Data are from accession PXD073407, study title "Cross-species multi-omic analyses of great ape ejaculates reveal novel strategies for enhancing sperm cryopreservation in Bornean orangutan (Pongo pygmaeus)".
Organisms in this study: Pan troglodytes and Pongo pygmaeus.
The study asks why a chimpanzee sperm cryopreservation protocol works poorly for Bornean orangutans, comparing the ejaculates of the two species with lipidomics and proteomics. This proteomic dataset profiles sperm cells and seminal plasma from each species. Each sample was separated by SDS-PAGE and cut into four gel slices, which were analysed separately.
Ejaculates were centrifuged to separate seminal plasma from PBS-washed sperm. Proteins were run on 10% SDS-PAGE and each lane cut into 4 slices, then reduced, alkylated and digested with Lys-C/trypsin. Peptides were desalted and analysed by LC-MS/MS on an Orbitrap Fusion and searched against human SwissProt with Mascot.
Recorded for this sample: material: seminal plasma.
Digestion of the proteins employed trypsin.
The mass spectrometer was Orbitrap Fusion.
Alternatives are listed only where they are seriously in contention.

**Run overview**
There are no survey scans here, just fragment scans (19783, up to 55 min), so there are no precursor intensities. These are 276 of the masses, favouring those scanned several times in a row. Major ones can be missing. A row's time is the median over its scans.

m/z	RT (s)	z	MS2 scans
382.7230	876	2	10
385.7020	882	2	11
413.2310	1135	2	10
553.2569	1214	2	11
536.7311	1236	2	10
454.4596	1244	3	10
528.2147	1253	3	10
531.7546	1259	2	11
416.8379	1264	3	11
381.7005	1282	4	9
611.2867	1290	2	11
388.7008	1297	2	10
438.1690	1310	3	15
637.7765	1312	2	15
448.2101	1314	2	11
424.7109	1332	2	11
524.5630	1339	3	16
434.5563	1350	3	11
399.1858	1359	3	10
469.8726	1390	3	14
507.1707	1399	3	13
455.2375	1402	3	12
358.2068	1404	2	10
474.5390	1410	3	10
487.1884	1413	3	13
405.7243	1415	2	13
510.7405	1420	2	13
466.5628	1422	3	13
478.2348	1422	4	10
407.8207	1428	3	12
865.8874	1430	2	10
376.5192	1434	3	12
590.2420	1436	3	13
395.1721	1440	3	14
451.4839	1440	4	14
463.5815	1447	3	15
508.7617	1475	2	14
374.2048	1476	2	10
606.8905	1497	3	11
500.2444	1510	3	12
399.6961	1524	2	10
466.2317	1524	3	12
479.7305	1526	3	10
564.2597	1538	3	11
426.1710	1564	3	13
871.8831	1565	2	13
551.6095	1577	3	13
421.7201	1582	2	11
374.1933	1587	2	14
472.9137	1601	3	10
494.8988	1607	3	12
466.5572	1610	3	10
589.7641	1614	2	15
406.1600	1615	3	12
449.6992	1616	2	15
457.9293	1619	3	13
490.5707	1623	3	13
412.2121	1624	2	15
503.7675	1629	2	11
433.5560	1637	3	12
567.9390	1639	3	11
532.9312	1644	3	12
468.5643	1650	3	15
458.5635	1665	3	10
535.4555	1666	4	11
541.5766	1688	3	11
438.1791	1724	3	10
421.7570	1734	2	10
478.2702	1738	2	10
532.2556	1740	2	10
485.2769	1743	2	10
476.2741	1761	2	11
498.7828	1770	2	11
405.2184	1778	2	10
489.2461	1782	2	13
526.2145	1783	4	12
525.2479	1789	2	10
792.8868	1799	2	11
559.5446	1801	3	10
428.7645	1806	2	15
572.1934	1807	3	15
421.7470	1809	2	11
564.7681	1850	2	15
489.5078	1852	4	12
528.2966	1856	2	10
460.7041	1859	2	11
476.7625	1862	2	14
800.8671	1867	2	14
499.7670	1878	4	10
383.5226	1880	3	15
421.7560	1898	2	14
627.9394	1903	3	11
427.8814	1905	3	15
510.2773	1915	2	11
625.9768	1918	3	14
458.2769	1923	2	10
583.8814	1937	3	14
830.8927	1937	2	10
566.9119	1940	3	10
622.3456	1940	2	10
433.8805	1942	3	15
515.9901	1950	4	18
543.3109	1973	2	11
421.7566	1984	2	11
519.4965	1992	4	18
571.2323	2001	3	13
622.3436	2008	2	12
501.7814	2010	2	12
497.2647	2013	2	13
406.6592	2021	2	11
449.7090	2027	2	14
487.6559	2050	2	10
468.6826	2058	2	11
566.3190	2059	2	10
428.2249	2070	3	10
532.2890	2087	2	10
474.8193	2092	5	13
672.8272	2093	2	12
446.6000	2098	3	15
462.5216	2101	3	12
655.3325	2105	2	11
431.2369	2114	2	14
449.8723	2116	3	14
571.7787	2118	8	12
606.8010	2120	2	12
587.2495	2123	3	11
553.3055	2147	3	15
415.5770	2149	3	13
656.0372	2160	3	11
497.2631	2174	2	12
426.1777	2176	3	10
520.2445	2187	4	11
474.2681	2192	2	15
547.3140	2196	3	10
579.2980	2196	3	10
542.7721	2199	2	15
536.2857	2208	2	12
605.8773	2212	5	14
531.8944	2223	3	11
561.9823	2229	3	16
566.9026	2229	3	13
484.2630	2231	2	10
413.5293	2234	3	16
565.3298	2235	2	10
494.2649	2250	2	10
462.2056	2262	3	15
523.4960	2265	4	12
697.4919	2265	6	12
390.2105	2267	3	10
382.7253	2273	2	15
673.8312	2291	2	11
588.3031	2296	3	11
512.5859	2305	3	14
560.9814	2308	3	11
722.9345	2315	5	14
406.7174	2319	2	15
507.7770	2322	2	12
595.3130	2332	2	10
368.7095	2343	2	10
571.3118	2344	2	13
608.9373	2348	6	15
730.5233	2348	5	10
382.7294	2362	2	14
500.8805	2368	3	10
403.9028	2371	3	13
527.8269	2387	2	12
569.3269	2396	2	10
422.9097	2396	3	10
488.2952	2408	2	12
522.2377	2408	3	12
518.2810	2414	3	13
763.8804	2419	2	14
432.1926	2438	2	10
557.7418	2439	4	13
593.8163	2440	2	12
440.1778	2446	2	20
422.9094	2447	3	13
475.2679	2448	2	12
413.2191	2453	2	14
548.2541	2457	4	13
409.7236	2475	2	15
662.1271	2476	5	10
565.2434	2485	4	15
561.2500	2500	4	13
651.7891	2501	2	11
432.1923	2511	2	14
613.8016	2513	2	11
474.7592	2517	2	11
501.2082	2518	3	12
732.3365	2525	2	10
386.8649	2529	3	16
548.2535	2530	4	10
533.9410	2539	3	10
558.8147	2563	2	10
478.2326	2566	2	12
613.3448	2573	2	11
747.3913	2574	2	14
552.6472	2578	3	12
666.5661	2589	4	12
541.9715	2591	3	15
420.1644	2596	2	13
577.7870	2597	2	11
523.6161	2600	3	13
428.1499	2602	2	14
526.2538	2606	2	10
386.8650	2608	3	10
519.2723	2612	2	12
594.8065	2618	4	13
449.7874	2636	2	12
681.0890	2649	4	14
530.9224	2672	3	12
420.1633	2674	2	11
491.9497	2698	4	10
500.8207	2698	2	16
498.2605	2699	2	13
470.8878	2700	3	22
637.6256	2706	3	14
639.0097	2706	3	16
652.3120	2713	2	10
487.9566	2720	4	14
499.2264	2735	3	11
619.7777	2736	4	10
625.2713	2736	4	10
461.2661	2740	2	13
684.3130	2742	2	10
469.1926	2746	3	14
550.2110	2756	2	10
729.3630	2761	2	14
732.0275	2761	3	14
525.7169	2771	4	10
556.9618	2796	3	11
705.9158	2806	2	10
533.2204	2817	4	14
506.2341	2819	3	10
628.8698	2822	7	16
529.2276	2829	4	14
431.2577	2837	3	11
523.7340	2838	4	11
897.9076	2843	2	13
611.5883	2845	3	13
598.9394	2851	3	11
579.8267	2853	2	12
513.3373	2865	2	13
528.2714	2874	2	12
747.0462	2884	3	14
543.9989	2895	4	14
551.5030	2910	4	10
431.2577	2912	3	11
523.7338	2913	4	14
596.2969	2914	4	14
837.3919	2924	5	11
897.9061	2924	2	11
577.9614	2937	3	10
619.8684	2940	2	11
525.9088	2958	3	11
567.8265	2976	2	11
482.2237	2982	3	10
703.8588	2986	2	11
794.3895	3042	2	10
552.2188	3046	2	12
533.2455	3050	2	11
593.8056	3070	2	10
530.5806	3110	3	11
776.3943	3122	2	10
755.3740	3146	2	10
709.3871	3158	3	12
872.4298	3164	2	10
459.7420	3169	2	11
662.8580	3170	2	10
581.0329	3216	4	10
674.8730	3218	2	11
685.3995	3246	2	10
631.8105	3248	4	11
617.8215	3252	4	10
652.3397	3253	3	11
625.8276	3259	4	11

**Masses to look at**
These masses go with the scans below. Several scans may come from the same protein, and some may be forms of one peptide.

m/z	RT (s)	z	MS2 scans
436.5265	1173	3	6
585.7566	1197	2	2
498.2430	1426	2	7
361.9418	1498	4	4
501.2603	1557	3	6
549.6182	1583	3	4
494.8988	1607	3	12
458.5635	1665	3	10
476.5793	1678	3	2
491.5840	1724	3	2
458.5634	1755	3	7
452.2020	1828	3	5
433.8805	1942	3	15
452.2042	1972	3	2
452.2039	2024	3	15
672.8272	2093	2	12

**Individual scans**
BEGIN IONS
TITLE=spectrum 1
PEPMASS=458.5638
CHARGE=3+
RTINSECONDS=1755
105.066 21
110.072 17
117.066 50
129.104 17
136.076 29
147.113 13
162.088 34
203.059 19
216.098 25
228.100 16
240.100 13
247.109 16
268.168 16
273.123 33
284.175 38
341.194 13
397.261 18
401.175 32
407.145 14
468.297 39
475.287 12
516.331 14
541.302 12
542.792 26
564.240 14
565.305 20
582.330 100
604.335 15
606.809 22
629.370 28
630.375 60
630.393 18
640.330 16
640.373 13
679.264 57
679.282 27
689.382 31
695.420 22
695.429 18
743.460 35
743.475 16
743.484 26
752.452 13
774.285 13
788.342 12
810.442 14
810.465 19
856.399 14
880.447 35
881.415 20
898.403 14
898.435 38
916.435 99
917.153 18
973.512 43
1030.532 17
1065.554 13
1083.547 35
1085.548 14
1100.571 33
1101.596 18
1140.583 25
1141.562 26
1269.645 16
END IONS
Ranking: no reliable match

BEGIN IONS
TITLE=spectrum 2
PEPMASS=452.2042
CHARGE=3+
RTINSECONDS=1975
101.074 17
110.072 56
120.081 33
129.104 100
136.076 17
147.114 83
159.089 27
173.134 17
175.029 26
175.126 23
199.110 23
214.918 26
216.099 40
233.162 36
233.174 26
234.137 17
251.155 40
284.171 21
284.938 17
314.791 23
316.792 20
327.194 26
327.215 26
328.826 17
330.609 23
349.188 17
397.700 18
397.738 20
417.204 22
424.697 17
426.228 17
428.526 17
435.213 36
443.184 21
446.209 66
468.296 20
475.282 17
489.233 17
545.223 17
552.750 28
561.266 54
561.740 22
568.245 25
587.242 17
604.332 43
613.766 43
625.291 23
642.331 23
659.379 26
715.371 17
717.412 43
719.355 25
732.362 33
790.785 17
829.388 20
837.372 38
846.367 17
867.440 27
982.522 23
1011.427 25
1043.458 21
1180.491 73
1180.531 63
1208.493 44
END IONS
Ranking:
1. SQQYDLNALHK plus a calcium ion in place of two protons (+37.947 Da), site not determined | 0.90
Source protein: Semenogelin I isoform a preproprotein (SEMG1, A4K2P2)
Peak identities: 110.072 = immonium H | 129.104 = y1-18 | 136.076 = immonium Y | 147.114 = y1 | 216.099 = b2 | 284.171 = y2 | 424.697 = y7^2 | 446.209 = precursor-18^3 | 468.296 = y4 | 561.266 = y9-18^2 | 561.740 = y9-17^2 | 625.291 = y10-18^2 | 1208.493 = b10

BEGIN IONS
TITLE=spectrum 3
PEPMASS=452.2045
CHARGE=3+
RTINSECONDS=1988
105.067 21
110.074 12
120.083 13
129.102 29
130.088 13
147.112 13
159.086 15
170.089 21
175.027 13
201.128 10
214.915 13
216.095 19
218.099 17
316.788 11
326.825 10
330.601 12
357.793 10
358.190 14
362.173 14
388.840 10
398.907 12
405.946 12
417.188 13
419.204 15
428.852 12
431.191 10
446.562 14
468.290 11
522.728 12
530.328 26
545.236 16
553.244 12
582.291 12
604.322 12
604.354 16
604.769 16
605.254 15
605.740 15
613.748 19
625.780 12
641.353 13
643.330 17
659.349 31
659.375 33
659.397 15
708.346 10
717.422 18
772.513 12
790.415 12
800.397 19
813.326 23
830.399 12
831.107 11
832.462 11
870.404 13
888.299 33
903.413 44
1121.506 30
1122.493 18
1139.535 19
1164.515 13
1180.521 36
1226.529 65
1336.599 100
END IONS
Ranking: no peptide assigned

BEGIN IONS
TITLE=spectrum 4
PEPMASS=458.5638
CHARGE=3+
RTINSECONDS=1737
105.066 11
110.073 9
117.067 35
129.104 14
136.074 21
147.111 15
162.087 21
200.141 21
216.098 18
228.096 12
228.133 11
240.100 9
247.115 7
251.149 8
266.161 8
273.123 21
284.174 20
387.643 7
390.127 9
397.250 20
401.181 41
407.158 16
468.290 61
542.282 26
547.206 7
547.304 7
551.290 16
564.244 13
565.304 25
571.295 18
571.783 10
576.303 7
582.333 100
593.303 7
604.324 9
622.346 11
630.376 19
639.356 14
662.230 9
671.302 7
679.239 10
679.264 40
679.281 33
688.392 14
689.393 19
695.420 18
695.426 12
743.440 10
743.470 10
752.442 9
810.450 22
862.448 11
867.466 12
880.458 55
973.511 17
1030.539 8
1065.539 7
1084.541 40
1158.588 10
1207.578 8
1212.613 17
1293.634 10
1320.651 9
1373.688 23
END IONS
Against scan 2, the neutral mass is about 19.08 Da heavier. Shared peaks include scan 2's y1, y2 and y4.
Ranking:
1. [Carbamidomethyl]-SQQYDLNALHK | 0.75
Source protein: Semenogelin I isoform a preproprotein (SEMG1, A4K2P2), if the peptide is right
Peak identities: 110.073 = immonium H | 117.067 = a1 | 136.074 = immonium Y | 147.111 = y1 | 200.141 = internal-LN-28 | 228.133 = internal-LN | 251.149 = internal-LH | 266.161 = y2-18 | 273.123 = b2 | 284.174 = y2 | 397.250 = y3 | 401.181 = b3 | 407.158 = internal-QYD | 468.290 = y4 | 542.282 = y9-18^2 | 547.206 = b4-17 | 551.290 = y9^2 | 564.244 = b4 | 565.304 = y5-17 | 582.333 = y5 | 662.230 = b5-17 | 679.264 = b5 | 695.420 = y6 | 810.450 = y7 | 973.511 = y8 | 1084.541 = y9-17 | 1212.613 = y10-17 | 1373.688 = precursor

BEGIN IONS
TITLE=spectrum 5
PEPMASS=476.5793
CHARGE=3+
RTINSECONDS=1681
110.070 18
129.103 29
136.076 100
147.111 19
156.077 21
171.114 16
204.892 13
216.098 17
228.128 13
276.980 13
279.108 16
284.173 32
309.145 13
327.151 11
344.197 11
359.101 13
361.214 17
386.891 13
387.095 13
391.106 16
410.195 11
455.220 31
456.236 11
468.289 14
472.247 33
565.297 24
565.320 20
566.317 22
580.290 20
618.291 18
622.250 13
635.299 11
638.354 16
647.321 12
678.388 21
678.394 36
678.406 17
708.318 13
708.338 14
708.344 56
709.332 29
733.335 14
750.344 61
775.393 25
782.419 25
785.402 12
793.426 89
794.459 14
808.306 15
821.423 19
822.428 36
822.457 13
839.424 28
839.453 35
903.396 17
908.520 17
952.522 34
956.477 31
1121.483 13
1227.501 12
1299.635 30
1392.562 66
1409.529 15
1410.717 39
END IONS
Compared with scan 2, this peptide measures about 73.13 Da heavier. Shared peaks include scan 2's y1, y2 and y4.
Ranking:
1. KSQQYDLN[Ammonia-loss]ALHK | 0.75
Source protein: Semenogelin I isoform a preproprotein (SEMG1, A4K2P2), if the peptide is right
Peak identities: 110.070 = immonium H | 129.103 = y1-18 | 136.076 = immonium Y | 147.111 = y1 | 284.173 = y2 | 344.197 = b3 | 455.220 = b4-17 | 468.289 = y4 | 472.247 = b4 | 565.320 = y5 | 618.291 = b5-17 | 678.394 = y6 | 750.344 = b6 | 793.426 = y7 | 956.477 = y8 | 1299.635 = y11

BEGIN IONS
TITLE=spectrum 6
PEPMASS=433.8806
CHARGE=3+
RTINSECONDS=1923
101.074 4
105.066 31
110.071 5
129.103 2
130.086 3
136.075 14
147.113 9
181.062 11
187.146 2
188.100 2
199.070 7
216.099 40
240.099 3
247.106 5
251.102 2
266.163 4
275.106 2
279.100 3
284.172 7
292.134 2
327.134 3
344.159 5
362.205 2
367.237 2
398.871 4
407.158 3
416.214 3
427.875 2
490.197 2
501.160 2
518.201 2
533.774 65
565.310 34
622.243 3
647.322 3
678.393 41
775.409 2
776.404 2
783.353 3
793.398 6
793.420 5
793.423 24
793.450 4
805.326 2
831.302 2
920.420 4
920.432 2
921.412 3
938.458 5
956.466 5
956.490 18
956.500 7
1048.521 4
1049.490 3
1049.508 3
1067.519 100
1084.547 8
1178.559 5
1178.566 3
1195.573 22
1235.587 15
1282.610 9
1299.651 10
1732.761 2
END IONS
Relative to scan 2, this peptide measures about 54.97 Da lighter. Shared peaks include scan 2's b2, y1 and y2.
Ranking:
1. SQQYDLN[Ammonia-loss]ALHK | 0.70
Source protein: Semenogelin I isoform a preproprotein (SEMG1, A4K2P2), if the peptide is right
Peak identities: 110.071 = immonium H | 129.103 = y1-18 | 130.086 = y1-17 | 136.075 = immonium Y | 147.113 = y1 | 188.100 = a2 | 199.070 = b2-17 | 216.099 = b2 | 251.102 = internal-YD-28 | 266.163 = y2-18 | 279.100 = internal-YD | 284.172 = y2 | 327.134 = b3-17 | 344.159 = b3 | 407.158 = internal-QYD | 427.875 = precursor-18^3 | 490.197 = b4-17 | 533.774 = y9-18^2 | 565.310 = y5 | 622.243 = b5 | 678.393 = y6 | 775.409 = y7-18 | 776.404 = y7-17 | 793.420 = y7 | 938.458 = y8-18 | 956.490 = y8 | 1067.519 = y9-17 | 1084.547 = y9 | 1195.573 = y10-17

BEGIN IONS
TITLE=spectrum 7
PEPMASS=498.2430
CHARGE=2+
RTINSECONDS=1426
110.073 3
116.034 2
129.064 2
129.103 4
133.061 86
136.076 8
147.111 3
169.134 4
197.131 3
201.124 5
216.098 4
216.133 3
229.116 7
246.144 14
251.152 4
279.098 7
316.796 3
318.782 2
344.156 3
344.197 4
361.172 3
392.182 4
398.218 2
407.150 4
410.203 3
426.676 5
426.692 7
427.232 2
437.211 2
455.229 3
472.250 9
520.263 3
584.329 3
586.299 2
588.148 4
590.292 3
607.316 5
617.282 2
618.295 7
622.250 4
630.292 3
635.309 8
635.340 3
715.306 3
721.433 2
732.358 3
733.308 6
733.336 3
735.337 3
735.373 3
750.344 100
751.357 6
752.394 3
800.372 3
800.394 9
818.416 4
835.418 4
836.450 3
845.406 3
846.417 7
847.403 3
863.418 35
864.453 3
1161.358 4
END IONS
Ranking:
1. KSQQYDLN | 0.99
Source protein: Semenogelin I isoform a preproprotein (SEMG1, A4K2P2)
Peak identities: 116.034 = y1-17 | 133.061 = y1 | 136.076 = immonium Y | 216.098 = internal-SQ | 216.133 = b2 | 229.116 = y2-17 | 246.144 = y2 | 279.098 = internal-YD | 344.156 = internal-SQQ | 344.197 = b3 | 361.172 = y3 | 392.182 = internal-YDL | 455.229 = b4-17 | 472.250 = b4 | 607.316 = a5 | 618.295 = b5-17 | 635.309 = b5 | 733.308 = b6-17 | 750.344 = b6 | 845.406 = b7-18 | 863.418 = b7

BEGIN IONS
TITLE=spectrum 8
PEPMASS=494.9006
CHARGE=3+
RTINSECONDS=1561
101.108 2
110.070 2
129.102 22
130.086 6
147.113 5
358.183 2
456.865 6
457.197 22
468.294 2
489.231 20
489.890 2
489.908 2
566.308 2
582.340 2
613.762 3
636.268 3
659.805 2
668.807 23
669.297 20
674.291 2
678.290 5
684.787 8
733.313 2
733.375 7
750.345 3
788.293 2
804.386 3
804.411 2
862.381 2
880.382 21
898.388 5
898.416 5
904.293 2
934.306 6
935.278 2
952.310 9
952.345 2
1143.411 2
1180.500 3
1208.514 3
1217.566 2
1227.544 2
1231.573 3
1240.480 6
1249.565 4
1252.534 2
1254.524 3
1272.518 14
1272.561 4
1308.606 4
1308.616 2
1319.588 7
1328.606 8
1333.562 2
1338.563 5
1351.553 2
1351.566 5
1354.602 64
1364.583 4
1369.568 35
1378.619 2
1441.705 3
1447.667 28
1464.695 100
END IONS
Ranking:
1. KSQQYDLNALHK plus a calcium ion in place of two protons (+37.947 Da), site not determined | 0.25
Source protein: Semenogelin I isoform a preproprotein (SEMG1, A4K2P2), if the peptide is right
Peak identities: 101.108 = a1 | 110.070 = immonium H | 129.102 = y1-18 | 130.086 = y1-17 | 147.113 = y1 | 468.294 = y4 | 489.231 = precursor-17^3 | 582.340 = y5 | 659.805 = b11-18^2 | 668.807 = b11^2 | 669.297 = y11-17^2 | 788.293 = b6 | 1249.565 = y10-18 | 1319.588 = b11-17 | 1354.602 = y11

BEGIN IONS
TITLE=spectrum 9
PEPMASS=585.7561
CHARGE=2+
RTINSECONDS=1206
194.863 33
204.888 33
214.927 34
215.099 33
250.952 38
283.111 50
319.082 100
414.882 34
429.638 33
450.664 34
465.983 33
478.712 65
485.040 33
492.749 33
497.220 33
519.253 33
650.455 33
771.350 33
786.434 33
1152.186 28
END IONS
Ranking:
1. VDANDHDQTR | 0.65
Source protein: Semenogelin I isoform a preproprotein (SEMG1, A4K2P2), if the peptide is right
Peak identities: 215.099 = b2 | 478.712 = y8^2 | 519.253 = y4 | 771.350 = y6

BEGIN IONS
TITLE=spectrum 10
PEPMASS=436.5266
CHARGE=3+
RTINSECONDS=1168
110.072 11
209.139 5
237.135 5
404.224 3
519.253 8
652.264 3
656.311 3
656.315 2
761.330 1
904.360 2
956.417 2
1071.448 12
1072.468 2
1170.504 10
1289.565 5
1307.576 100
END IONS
Ranking:
1. HVDANDHDQTR | 0.99
Source protein: Semenogelin I isoform a preproprotein (SEMG1, A4K2P2)
Peak identities: 110.072 = immonium H | 209.139 = a2 | 237.135 = b2 | 404.224 = y3 | 519.253 = y4 | 652.264 = b6 | 656.311 = y5 | 904.360 = b8 | 956.417 = y8 | 1071.448 = y9 | 1170.504 = y10 | 1307.576 = precursor

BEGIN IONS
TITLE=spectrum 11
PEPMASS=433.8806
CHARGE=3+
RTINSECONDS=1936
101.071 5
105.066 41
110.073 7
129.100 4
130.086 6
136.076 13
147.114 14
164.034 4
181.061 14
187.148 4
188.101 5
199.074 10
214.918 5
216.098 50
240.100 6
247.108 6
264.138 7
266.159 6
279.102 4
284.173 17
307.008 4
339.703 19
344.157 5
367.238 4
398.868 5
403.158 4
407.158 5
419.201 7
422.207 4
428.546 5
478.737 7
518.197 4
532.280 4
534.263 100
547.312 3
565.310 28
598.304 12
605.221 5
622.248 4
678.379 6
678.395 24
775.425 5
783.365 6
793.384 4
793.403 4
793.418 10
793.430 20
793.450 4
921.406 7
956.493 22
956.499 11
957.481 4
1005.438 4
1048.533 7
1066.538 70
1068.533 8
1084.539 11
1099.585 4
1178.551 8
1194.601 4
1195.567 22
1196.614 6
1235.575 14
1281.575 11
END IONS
Relative to scan 2, the neutral mass is about 54.97 Da lighter. Shared peaks include scan 2's b2, y1 and y2.
Ranking:
1. SQQYDLN[Ammonia-loss]ALHK | 0.70
Source protein: Semenogelin I isoform a preproprotein (SEMG1, A4K2P2), if the peptide is right
Peak identities: 101.071 = immonium Q | 110.073 = immonium H | 130.086 = y1-17 | 136.076 = immonium Y | 147.114 = y1 | 188.101 = a2 | 199.074 = b2-17 | 216.098 = b2 | 266.159 = y2-18 | 284.173 = y2 | 339.703 = y6^2 | 344.157 = b3 | 407.158 = internal-QYD | 419.201 = internal-N[Ammonia-loss]ALH | 478.737 = y8^2 | 534.263 = y9-17^2 | 565.310 = y5 | 605.221 = b5-17 | 622.248 = b5 | 678.395 = y6 | 775.425 = y7-18 | 793.418 = y7 | 956.493 = y8 | 1066.538 = y9-18 | 1084.539 = y9 | 1194.601 = y10-18 | 1195.567 = y10-17

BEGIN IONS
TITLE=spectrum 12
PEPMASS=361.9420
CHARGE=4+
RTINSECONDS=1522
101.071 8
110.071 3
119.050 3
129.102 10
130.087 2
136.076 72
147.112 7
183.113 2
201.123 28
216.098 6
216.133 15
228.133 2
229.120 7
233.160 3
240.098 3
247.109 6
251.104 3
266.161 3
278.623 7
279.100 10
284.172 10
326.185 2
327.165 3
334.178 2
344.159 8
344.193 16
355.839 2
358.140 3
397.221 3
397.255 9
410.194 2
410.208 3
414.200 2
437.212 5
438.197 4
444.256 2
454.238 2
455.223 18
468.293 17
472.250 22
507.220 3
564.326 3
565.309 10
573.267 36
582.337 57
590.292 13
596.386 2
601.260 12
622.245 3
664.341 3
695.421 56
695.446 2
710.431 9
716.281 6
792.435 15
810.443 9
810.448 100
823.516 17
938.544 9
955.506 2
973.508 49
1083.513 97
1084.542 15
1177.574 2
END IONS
Against scan 7, this peptide measures about 449.27 Da heavier. Shared peaks include scan 7's b2, b3 and b4. Shifted by that mass: that scan's y1 to 582.337 (y5 here), y2 to 695.421 (y6 here), y3 to 810.448 (y7 here).
Ranking:
1. KSQQYDLNALHK | 0.99
Source protein: Semenogelin I isoform a preproprotein (SEMG1, A4K2P2)
Peak identities: 101.071 = immonium Q | 110.071 = immonium H | 129.102 = y1-18 | 130.087 = y1-17 | 136.076 = immonium Y | 147.112 = y1 | 201.123 = internal-DL-28 | 216.098 = internal-SQ | 216.133 = b2 | 228.133 = internal-LN | 229.120 = internal-DL | 266.161 = y2-18 | 284.172 = y2 | 326.185 = b3-18 | 327.165 = b3-17 | 344.159 = internal-SQQ | 344.193 = b3 | 397.255 = y3 | 414.200 = internal-DLNA | 444.256 = a4 | 454.238 = b4-18 | 455.223 = b4-17 | 468.293 = y4 | 472.250 = b4 | 507.220 = internal-SQQY | 565.309 = y5-17 | 582.337 = y5 | 695.421 = y6 | 792.435 = y7-18 | 810.448 = y7 | 955.506 = y8-18 | 973.508 = y8 | 1084.542 = y9-17

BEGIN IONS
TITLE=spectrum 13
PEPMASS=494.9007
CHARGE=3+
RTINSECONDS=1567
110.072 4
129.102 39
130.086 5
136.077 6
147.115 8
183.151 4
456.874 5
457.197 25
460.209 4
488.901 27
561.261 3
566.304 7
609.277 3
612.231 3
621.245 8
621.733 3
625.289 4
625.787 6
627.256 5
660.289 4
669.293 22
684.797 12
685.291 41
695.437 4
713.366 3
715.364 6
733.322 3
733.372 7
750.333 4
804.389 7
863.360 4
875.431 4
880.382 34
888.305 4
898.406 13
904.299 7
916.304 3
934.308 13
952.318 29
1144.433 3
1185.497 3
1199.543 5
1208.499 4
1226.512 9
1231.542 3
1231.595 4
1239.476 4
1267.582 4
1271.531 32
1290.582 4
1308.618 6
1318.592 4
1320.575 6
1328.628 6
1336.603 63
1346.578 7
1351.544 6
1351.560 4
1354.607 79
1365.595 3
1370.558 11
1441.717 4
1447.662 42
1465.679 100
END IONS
Ranking: no confident match

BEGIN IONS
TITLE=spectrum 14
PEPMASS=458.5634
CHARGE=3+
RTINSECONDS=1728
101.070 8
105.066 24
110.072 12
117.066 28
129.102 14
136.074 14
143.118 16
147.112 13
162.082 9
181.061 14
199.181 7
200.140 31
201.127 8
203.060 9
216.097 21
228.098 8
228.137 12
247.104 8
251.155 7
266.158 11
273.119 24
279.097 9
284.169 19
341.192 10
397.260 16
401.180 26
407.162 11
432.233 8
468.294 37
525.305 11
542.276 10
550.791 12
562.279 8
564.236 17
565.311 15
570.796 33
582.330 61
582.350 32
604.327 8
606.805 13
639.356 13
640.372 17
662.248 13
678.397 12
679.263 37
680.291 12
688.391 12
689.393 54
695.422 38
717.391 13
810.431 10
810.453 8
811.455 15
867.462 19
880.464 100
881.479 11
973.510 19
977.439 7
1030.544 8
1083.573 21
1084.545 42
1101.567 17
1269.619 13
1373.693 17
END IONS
Against scan 2, the neutral mass is about 19.08 Da heavier. Shared peaks include scan 2's y1, y2 and y4.
Ranking:
1. [Carbamidomethyl]-SQQYDLNALHK | 0.75
Source protein: Semenogelin I isoform a preproprotein (SEMG1, A4K2P2), if the peptide is right
Peak identities: 101.070 = immonium Q | 110.072 = immonium H | 117.066 = a1 | 129.102 = y1-18 | 136.074 = immonium Y | 147.112 = y1 | 273.119 = b2 | 279.097 = internal-YD | 284.169 = y2 | 397.260 = y3 | 401.180 = b3 | 468.294 = y4 | 542.276 = y9-18^2 | 564.236 = b4 | 565.311 = y5-17 | 582.330 = y5 | 606.805 = y10-17^2 | 662.248 = b5-17 | 678.397 = y6-17 | 679.263 = b5 | 695.422 = y6 | 810.453 = y7 | 973.510 = y8 | 977.439 = b8 | 1083.573 = y9-18 | 1084.545 = y9-17 | 1101.567 = y9

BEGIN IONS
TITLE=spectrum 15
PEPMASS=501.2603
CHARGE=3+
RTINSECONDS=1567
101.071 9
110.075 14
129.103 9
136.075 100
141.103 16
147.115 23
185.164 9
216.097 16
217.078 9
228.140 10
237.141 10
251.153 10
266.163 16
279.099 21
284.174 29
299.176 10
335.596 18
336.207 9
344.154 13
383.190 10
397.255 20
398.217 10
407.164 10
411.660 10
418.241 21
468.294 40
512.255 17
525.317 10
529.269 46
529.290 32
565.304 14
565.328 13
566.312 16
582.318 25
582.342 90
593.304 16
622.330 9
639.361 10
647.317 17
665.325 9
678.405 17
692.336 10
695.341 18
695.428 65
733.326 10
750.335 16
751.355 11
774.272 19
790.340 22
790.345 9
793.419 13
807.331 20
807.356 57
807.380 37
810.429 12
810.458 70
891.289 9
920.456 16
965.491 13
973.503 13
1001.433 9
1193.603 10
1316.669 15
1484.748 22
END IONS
Against scan 12, the neutral mass is about 57.02 Da heavier. Shared peaks include scan 12's y1, y2, y3, y4, y5, y6, y7 and y8. Moved by the same mass: scan 12's b4 to 529.269.
Ranking:
1. [Carbamidomethyl]-KSQQYDLNALHK | 0.85
Source protein: Semenogelin I isoform a preproprotein (SEMG1, A4K2P2)
Peak identities: 101.071 = immonium Q | 110.075 = immonium H | 129.103 = y1-18 | 136.075 = immonium Y | 147.115 = y1 | 251.153 = internal-LH | 266.163 = y2-18 | 279.099 = internal-YD | 284.174 = y2 | 299.176 = internal-LNA | 397.255 = y3 | 468.294 = y4 | 512.255 = b4-17 | 529.269 = b4 | 565.304 = y5-17 | 582.342 = y5 | 678.405 = y6-17 | 692.336 = b5 | 695.428 = y6 | 790.340 = b6-17 | 793.419 = y7-17 | 807.356 = b6 | 810.458 = y7 | 920.456 = b7 | 973.503 = y8 | 1316.669 = y11

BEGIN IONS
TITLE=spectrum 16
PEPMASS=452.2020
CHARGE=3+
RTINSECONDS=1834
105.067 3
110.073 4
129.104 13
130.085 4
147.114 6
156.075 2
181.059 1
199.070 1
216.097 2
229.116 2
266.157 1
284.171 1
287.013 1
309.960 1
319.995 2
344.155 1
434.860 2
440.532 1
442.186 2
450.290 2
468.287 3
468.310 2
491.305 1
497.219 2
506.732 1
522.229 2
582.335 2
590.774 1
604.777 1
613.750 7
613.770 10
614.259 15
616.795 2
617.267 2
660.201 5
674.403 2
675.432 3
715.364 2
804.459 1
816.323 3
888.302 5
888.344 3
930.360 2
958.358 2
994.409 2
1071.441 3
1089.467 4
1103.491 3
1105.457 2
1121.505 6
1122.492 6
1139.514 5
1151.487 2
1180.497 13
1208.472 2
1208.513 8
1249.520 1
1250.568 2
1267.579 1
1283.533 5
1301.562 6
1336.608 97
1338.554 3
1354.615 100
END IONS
The same precursor as scan 2, but 2 min earlier. Recurring here: that scan's b2, b10, y1, y2 and y4.
Ranking:
1. SQQYDLNALHK plus a calcium ion in place of two protons (+37.947 Da), site not determined | 0.90
Source protein: Semenogelin I isoform a preproprotein (SEMG1, A4K2P2)
Peak identities: 110.073 = immonium H | 130.085 = y1-17 | 147.114 = y1 | 199.070 = b2-17 | 216.097 = b2 | 284.171 = y2 | 344.155 = b3 | 468.287 = y4 | 497.219 = y8-18^2 | 582.335 = y5 | 660.201 = b5 | 930.360 = a8 | 958.358 = b8 | 1071.441 = b9 | 1121.505 = y9-18 | 1122.492 = y9-17 | 1139.514 = y9 | 1180.497 = a10 | 1208.513 = b10 | 1250.568 = y10-17 | 1267.579 = y10

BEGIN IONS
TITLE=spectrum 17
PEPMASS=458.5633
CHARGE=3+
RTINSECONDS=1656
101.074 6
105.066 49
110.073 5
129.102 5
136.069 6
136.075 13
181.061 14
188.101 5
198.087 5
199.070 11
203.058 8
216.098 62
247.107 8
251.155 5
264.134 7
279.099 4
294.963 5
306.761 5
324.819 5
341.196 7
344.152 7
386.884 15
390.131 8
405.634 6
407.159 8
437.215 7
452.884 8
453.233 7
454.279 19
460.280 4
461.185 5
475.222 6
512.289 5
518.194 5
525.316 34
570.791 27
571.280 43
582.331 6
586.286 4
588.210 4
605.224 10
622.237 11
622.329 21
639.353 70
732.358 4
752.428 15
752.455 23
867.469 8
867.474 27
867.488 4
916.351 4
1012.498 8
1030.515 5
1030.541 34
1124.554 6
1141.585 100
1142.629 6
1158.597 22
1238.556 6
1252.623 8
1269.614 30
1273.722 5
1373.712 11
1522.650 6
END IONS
Against scan 16, this peptide measures about 19.08 Da heavier. Recurring here: scan 16's b2 and b3. Shifted by that mass: scan 16's y9 to 1158.597.
Ranking:
1. SQQYDLNALH[Carbamidomethyl]K | 0.75
Source protein: Semenogelin I isoform a preproprotein (SEMG1, A4K2P2), if the peptide is right
Peak identities: 110.073 = immonium H | 129.102 = y1-18 | 136.075 = immonium Y | 188.101 = a2 | 198.087 = b2-18 | 199.070 = b2-17 | 216.098 = b2 | 279.099 = internal-YD | 341.196 = y2 | 344.152 = b3 | 407.159 = internal-QYD | 452.884 = precursor-17^3 | 454.279 = y3 | 525.316 = y4 | 570.791 = y9-18^2 | 571.280 = y9-17^2 | 605.224 = b5-17 | 622.237 = b5 | 622.329 = y5-17 | 639.353 = y5 | 752.428 = y6 | 867.469 = y7 | 1030.541 = y8 | 1141.585 = y9-17 | 1158.597 = y9 | 1269.614 = y10-17

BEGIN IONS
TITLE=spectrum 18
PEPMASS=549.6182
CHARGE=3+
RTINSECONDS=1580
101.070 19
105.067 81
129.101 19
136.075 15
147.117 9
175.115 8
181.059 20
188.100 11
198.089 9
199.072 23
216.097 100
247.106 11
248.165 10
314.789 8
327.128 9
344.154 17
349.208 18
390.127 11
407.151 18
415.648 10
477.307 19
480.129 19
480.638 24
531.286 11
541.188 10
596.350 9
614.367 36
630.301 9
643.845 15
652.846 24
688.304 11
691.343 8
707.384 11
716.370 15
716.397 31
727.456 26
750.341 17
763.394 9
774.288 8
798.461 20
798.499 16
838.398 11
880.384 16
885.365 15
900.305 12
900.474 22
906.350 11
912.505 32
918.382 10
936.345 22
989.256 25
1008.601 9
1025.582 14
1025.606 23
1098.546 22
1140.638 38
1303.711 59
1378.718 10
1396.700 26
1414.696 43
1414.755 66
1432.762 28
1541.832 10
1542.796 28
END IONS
Ranking:
1. SQQYDLNALHKTTK | 0.99
Source protein: Semenogelin I isoform a preproprotein (SEMG1, A4K2P2)
Peak identities: 101.070 = immonium Q | 129.101 = y1-18 | 136.075 = immonium Y | 188.100 = a2 | 198.089 = b2-18 | 199.072 = b2-17 | 216.097 = b2 | 248.165 = y2 | 327.128 = b3-17 | 344.154 = b3 | 349.208 = y3 | 477.307 = y4 | 596.350 = y5-18 | 614.367 = y5 | 643.845 = y11-17^2 | 691.343 = b12-18^2 | 707.384 = y12-18^2 | 716.370 = y12^2 | 727.456 = y6 | 1008.601 = y9-17 | 1025.606 = y9 | 1140.638 = y10 | 1303.711 = y11 | 1414.755 = y12-17 | 1541.832 = y13-18 | 1542.796 = y13-17

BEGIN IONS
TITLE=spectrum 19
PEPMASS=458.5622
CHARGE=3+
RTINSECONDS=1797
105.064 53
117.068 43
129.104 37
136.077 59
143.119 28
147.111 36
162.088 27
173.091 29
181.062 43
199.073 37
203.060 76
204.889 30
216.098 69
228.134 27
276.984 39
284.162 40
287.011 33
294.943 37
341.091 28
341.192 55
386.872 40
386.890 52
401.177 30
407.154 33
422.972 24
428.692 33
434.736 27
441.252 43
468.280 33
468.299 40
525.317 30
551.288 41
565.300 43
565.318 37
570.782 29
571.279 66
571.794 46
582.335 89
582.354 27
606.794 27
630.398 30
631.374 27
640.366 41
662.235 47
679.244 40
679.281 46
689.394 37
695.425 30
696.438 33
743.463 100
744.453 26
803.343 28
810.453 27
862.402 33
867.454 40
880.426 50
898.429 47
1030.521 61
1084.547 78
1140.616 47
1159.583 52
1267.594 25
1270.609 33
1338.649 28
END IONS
Against scan 16, this peptide measures about 19.08 Da heavier. Recurring here: scan 16's y1 and y5. Shifted by that mass: that scan's b5 to 679.281.
Ranking:
1. [Carbamidomethyl]-SQQYDLNALHK | 0.60
2. SQQYDLNALH[Carbamidomethyl]K | 0.05
3. SQQYD[Carbamidomethyl]LNALHK | 0.05
Positional isomers that this scan does not fully resolve.
Source protein: Semenogelin I isoform a preproprotein (SEMG1, A4K2P2), if the peptide is right
Peak identities under the best match: 117.068 = a1 | 129.104 = y1-18 | 136.077 = immonium Y | 147.111 = y1 | 401.177 = b3 | 468.299 = y4 | 551.288 = y9^2 | 565.318 = y5-17 | 582.335 = y5 | 606.794 = y10-17^2 | 662.235 = b5-17 | 679.281 = b5 | 695.425 = y6 | 810.453 = y7 | 1084.547 = y9-17

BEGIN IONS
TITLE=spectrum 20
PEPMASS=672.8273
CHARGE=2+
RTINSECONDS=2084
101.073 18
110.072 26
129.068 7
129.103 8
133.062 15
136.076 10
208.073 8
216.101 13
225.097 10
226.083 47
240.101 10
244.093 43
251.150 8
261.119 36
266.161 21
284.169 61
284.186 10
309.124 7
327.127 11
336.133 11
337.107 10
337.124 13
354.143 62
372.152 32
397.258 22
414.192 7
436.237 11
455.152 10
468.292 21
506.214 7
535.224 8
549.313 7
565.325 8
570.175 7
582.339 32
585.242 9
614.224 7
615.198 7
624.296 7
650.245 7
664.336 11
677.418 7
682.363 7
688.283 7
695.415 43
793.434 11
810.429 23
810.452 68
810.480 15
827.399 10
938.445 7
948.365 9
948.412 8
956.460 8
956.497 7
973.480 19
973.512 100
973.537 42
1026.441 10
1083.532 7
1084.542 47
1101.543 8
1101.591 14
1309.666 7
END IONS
Against scan 16, the neutral mass is about 9.94 Da lighter. The peaks in common include scan 16's y2, y4 and y5. Moved by the same mass: scan 16's b5 to 650.245, b8 to 948.412.
Ranking:
1. [Formyl]-SQQYDLNALHK | 0.70
2. S[Formyl]QQYDLNALHK | 0.20
Positional isomers that this scan does not fully resolve.
Source protein: Semenogelin I isoform a preproprotein (SEMG1, A4K2P2)
Peak identities under the best match: 110.072 = immonium H | 129.103 = y1-18 | 136.076 = immonium Y | 216.101 = a2 | 226.083 = b2-18 | 244.093 = b2 | 251.150 = internal-LH | 266.161 = y2-18 | 284.169 = y2 | 354.143 = b3-18 | 372.152 = b3 | 397.258 = y3 | 468.292 = y4 | 535.224 = b4 | 582.339 = y5 | 650.245 = b5 | 695.415 = y6 | 793.434 = y7-17 | 810.452 = y7 | 948.412 = b8 | 956.497 = y8-17 | 973.512 = y8 | 1084.542 = y9-17

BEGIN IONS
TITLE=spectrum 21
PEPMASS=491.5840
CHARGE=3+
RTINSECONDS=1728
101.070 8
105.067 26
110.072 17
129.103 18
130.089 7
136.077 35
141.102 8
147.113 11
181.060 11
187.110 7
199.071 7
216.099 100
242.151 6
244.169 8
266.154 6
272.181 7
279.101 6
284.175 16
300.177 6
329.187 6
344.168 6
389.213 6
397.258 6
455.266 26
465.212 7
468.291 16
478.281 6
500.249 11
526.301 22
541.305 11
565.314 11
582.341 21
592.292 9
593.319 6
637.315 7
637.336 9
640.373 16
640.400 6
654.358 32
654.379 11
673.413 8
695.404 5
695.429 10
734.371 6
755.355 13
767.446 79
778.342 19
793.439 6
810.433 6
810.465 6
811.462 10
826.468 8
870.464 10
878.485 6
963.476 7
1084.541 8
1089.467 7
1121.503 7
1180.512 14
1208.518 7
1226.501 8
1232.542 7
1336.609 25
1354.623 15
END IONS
Against scan 12, this peptide measures about 27.99 Da heavier. Recurring here: that scan's y1, y2, y3, y4, y5, y6 and y7. Moved by the same mass: that scan's b4 to 500.249.
Ranking:
1. KS[Formyl]QQYDLNALHK | 0.80
Source protein: Semenogelin I isoform a preproprotein (SEMG1, A4K2P2), if the peptide is right
Peak identities: 110.072 = immonium H | 129.103 = y1-18 | 130.089 = y1-17 | 136.077 = immonium Y | 147.113 = y1 | 284.175 = y2 | 397.258 = y3 | 468.291 = y4 | 500.249 = b4 | 565.314 = y5-17 | 582.341 = y5 | 695.429 = y6 | 778.342 = b6 | 810.465 = y7 | 1084.541 = y9-17

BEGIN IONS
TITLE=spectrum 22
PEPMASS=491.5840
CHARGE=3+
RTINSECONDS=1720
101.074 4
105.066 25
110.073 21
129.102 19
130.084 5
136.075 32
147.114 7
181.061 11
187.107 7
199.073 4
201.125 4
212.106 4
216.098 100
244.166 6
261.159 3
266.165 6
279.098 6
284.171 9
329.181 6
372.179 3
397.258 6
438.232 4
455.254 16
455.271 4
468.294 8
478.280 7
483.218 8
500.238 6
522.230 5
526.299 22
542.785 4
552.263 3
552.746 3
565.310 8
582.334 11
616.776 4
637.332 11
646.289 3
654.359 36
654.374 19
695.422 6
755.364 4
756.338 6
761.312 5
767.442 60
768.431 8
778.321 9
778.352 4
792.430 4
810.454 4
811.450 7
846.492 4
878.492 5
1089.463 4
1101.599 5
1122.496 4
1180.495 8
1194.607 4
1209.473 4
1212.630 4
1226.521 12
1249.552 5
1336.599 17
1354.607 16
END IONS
Relative to scan 12, the neutral mass is about 27.99 Da heavier. Recurring here: scan 12's y1, y2, y3, y4, y5, y6 and y7. Moved by the same mass: scan 12's b4 to 500.238.
Ranking:
1. KS[Formyl]QQYDLNALHK | 0.80
2. [Formyl]-KSQQYDLNALHK | 0.05
Positional isomers that this scan does not fully resolve.
Source protein: Semenogelin I isoform a preproprotein (SEMG1, A4K2P2)
Peak identities under the best match: 110.073 = immonium H | 129.102 = y1-18 | 130.084 = y1-17 | 136.075 = immonium Y | 147.114 = y1 | 284.171 = y2 | 397.258 = y3 | 468.294 = y4 | 483.218 = b4-17 | 500.238 = b4 | 542.785 = y9-17^2 | 565.310 = y5-17 | 582.334 = y5 | 646.289 = b5-17 | 695.422 = y6 | 761.312 = b6-17 | 778.321 = b6 | 792.430 = y7-18 | 810.454 = y7

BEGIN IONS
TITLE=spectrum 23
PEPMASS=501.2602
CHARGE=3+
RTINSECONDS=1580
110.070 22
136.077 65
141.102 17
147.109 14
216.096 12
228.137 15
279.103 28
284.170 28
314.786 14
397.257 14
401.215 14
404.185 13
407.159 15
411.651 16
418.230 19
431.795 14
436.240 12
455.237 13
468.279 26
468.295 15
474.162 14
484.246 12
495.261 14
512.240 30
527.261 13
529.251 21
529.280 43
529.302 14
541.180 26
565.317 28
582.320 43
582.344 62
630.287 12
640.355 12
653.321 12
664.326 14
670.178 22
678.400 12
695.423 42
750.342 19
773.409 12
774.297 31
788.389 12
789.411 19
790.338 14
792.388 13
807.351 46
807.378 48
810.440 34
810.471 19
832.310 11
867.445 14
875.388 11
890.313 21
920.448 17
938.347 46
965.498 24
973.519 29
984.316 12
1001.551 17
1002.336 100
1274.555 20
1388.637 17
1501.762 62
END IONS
Same precursor as scan 15 and at about the same time. Recurring here: scan 15's b7, y2, y3, y4, y5, y6, y7 and y8.
Ranking:
1. [Carbamidomethyl]-KSQQYDLNALHK | 0.65
2. K[Carbamidomethyl]SQQYDLNALHK | 0.05
Positional isomers that this scan does not fully resolve.
Source protein: Semenogelin I isoform a preproprotein (SEMG1, A4K2P2), if the peptide is right
Peak identities under the best match: 110.070 = immonium H | 136.077 = immonium Y | 284.170 = y2 | 397.257 = y3 | 401.215 = b3 | 404.185 = b6^2 | 407.159 = internal-QYD | 468.295 = y4 | 495.261 = precursor-18^3 | 512.240 = b4-17 | 529.280 = b4 | 565.317 = y5-17 | 582.344 = y5 | 678.400 = y6-17 | 695.423 = y6 | 790.338 = b6-17 | 807.351 = b6 | 810.440 = y7 | 920.448 = b7 | 973.519 = y8

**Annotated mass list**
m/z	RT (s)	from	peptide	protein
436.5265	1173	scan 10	HVDANDHDQTR	SEMG1
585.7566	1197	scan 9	VDANDHDQTR (uncertain)	SEMG1, if the peptide is right
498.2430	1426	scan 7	KSQQYDLN	SEMG1
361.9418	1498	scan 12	KSQQYDLNALHK	SEMG1
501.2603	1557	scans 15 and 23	[Carbamidomethyl]-KSQQYDLNALHK	SEMG1
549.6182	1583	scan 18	SQQYDLNALHKTTK	SEMG1
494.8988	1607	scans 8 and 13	KSQQYDLNALHK, carrying a calcium ion in place of two protons (+37.947 Da) at an undetermined site (only a guess)	SEMG1, if the peptide is right
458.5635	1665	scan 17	SQQYDLNALH[Carbamidomethyl]K (uncertain)	SEMG1, if the peptide is right
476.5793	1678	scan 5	KSQQYDLN[Ammonia-loss]ALHK (uncertain)	SEMG1, if the peptide is right
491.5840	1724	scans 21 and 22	KS[Formyl]QQYDLNALHK (uncertain)	SEMG1, if the peptide is right
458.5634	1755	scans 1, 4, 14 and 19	[Carbamidomethyl]-SQQYDLNALHK (uncertain)	SEMG1, if the peptide is right
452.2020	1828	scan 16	SQQYDLNALHK with a calcium ion in place of two protons (+37.947 Da); the site is not settled	SEMG1
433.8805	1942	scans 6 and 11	SQQYDLN[Ammonia-loss]ALHK (uncertain)	SEMG1, if the peptide is right
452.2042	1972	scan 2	SQQYDLNALHK, carrying a calcium ion in place of two protons (+37.947 Da) at an undetermined site	SEMG1
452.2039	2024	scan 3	no label	-
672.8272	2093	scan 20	[Formyl]-SQQYDLNALHK (site uncertain)	SEMG1

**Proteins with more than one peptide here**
- Scans 2, 7, 10, 12, 15, 16, 18, 20 and 22: 5 peptides of Semenogelin I isoform a preproprotein (SEMG1, A4K2P2). These scans cover residues 70-95 of its 702 residues. Scans 4, 5, 6, 8, 9, 11, 14, 17, 19, 21 and 23 may belong here too.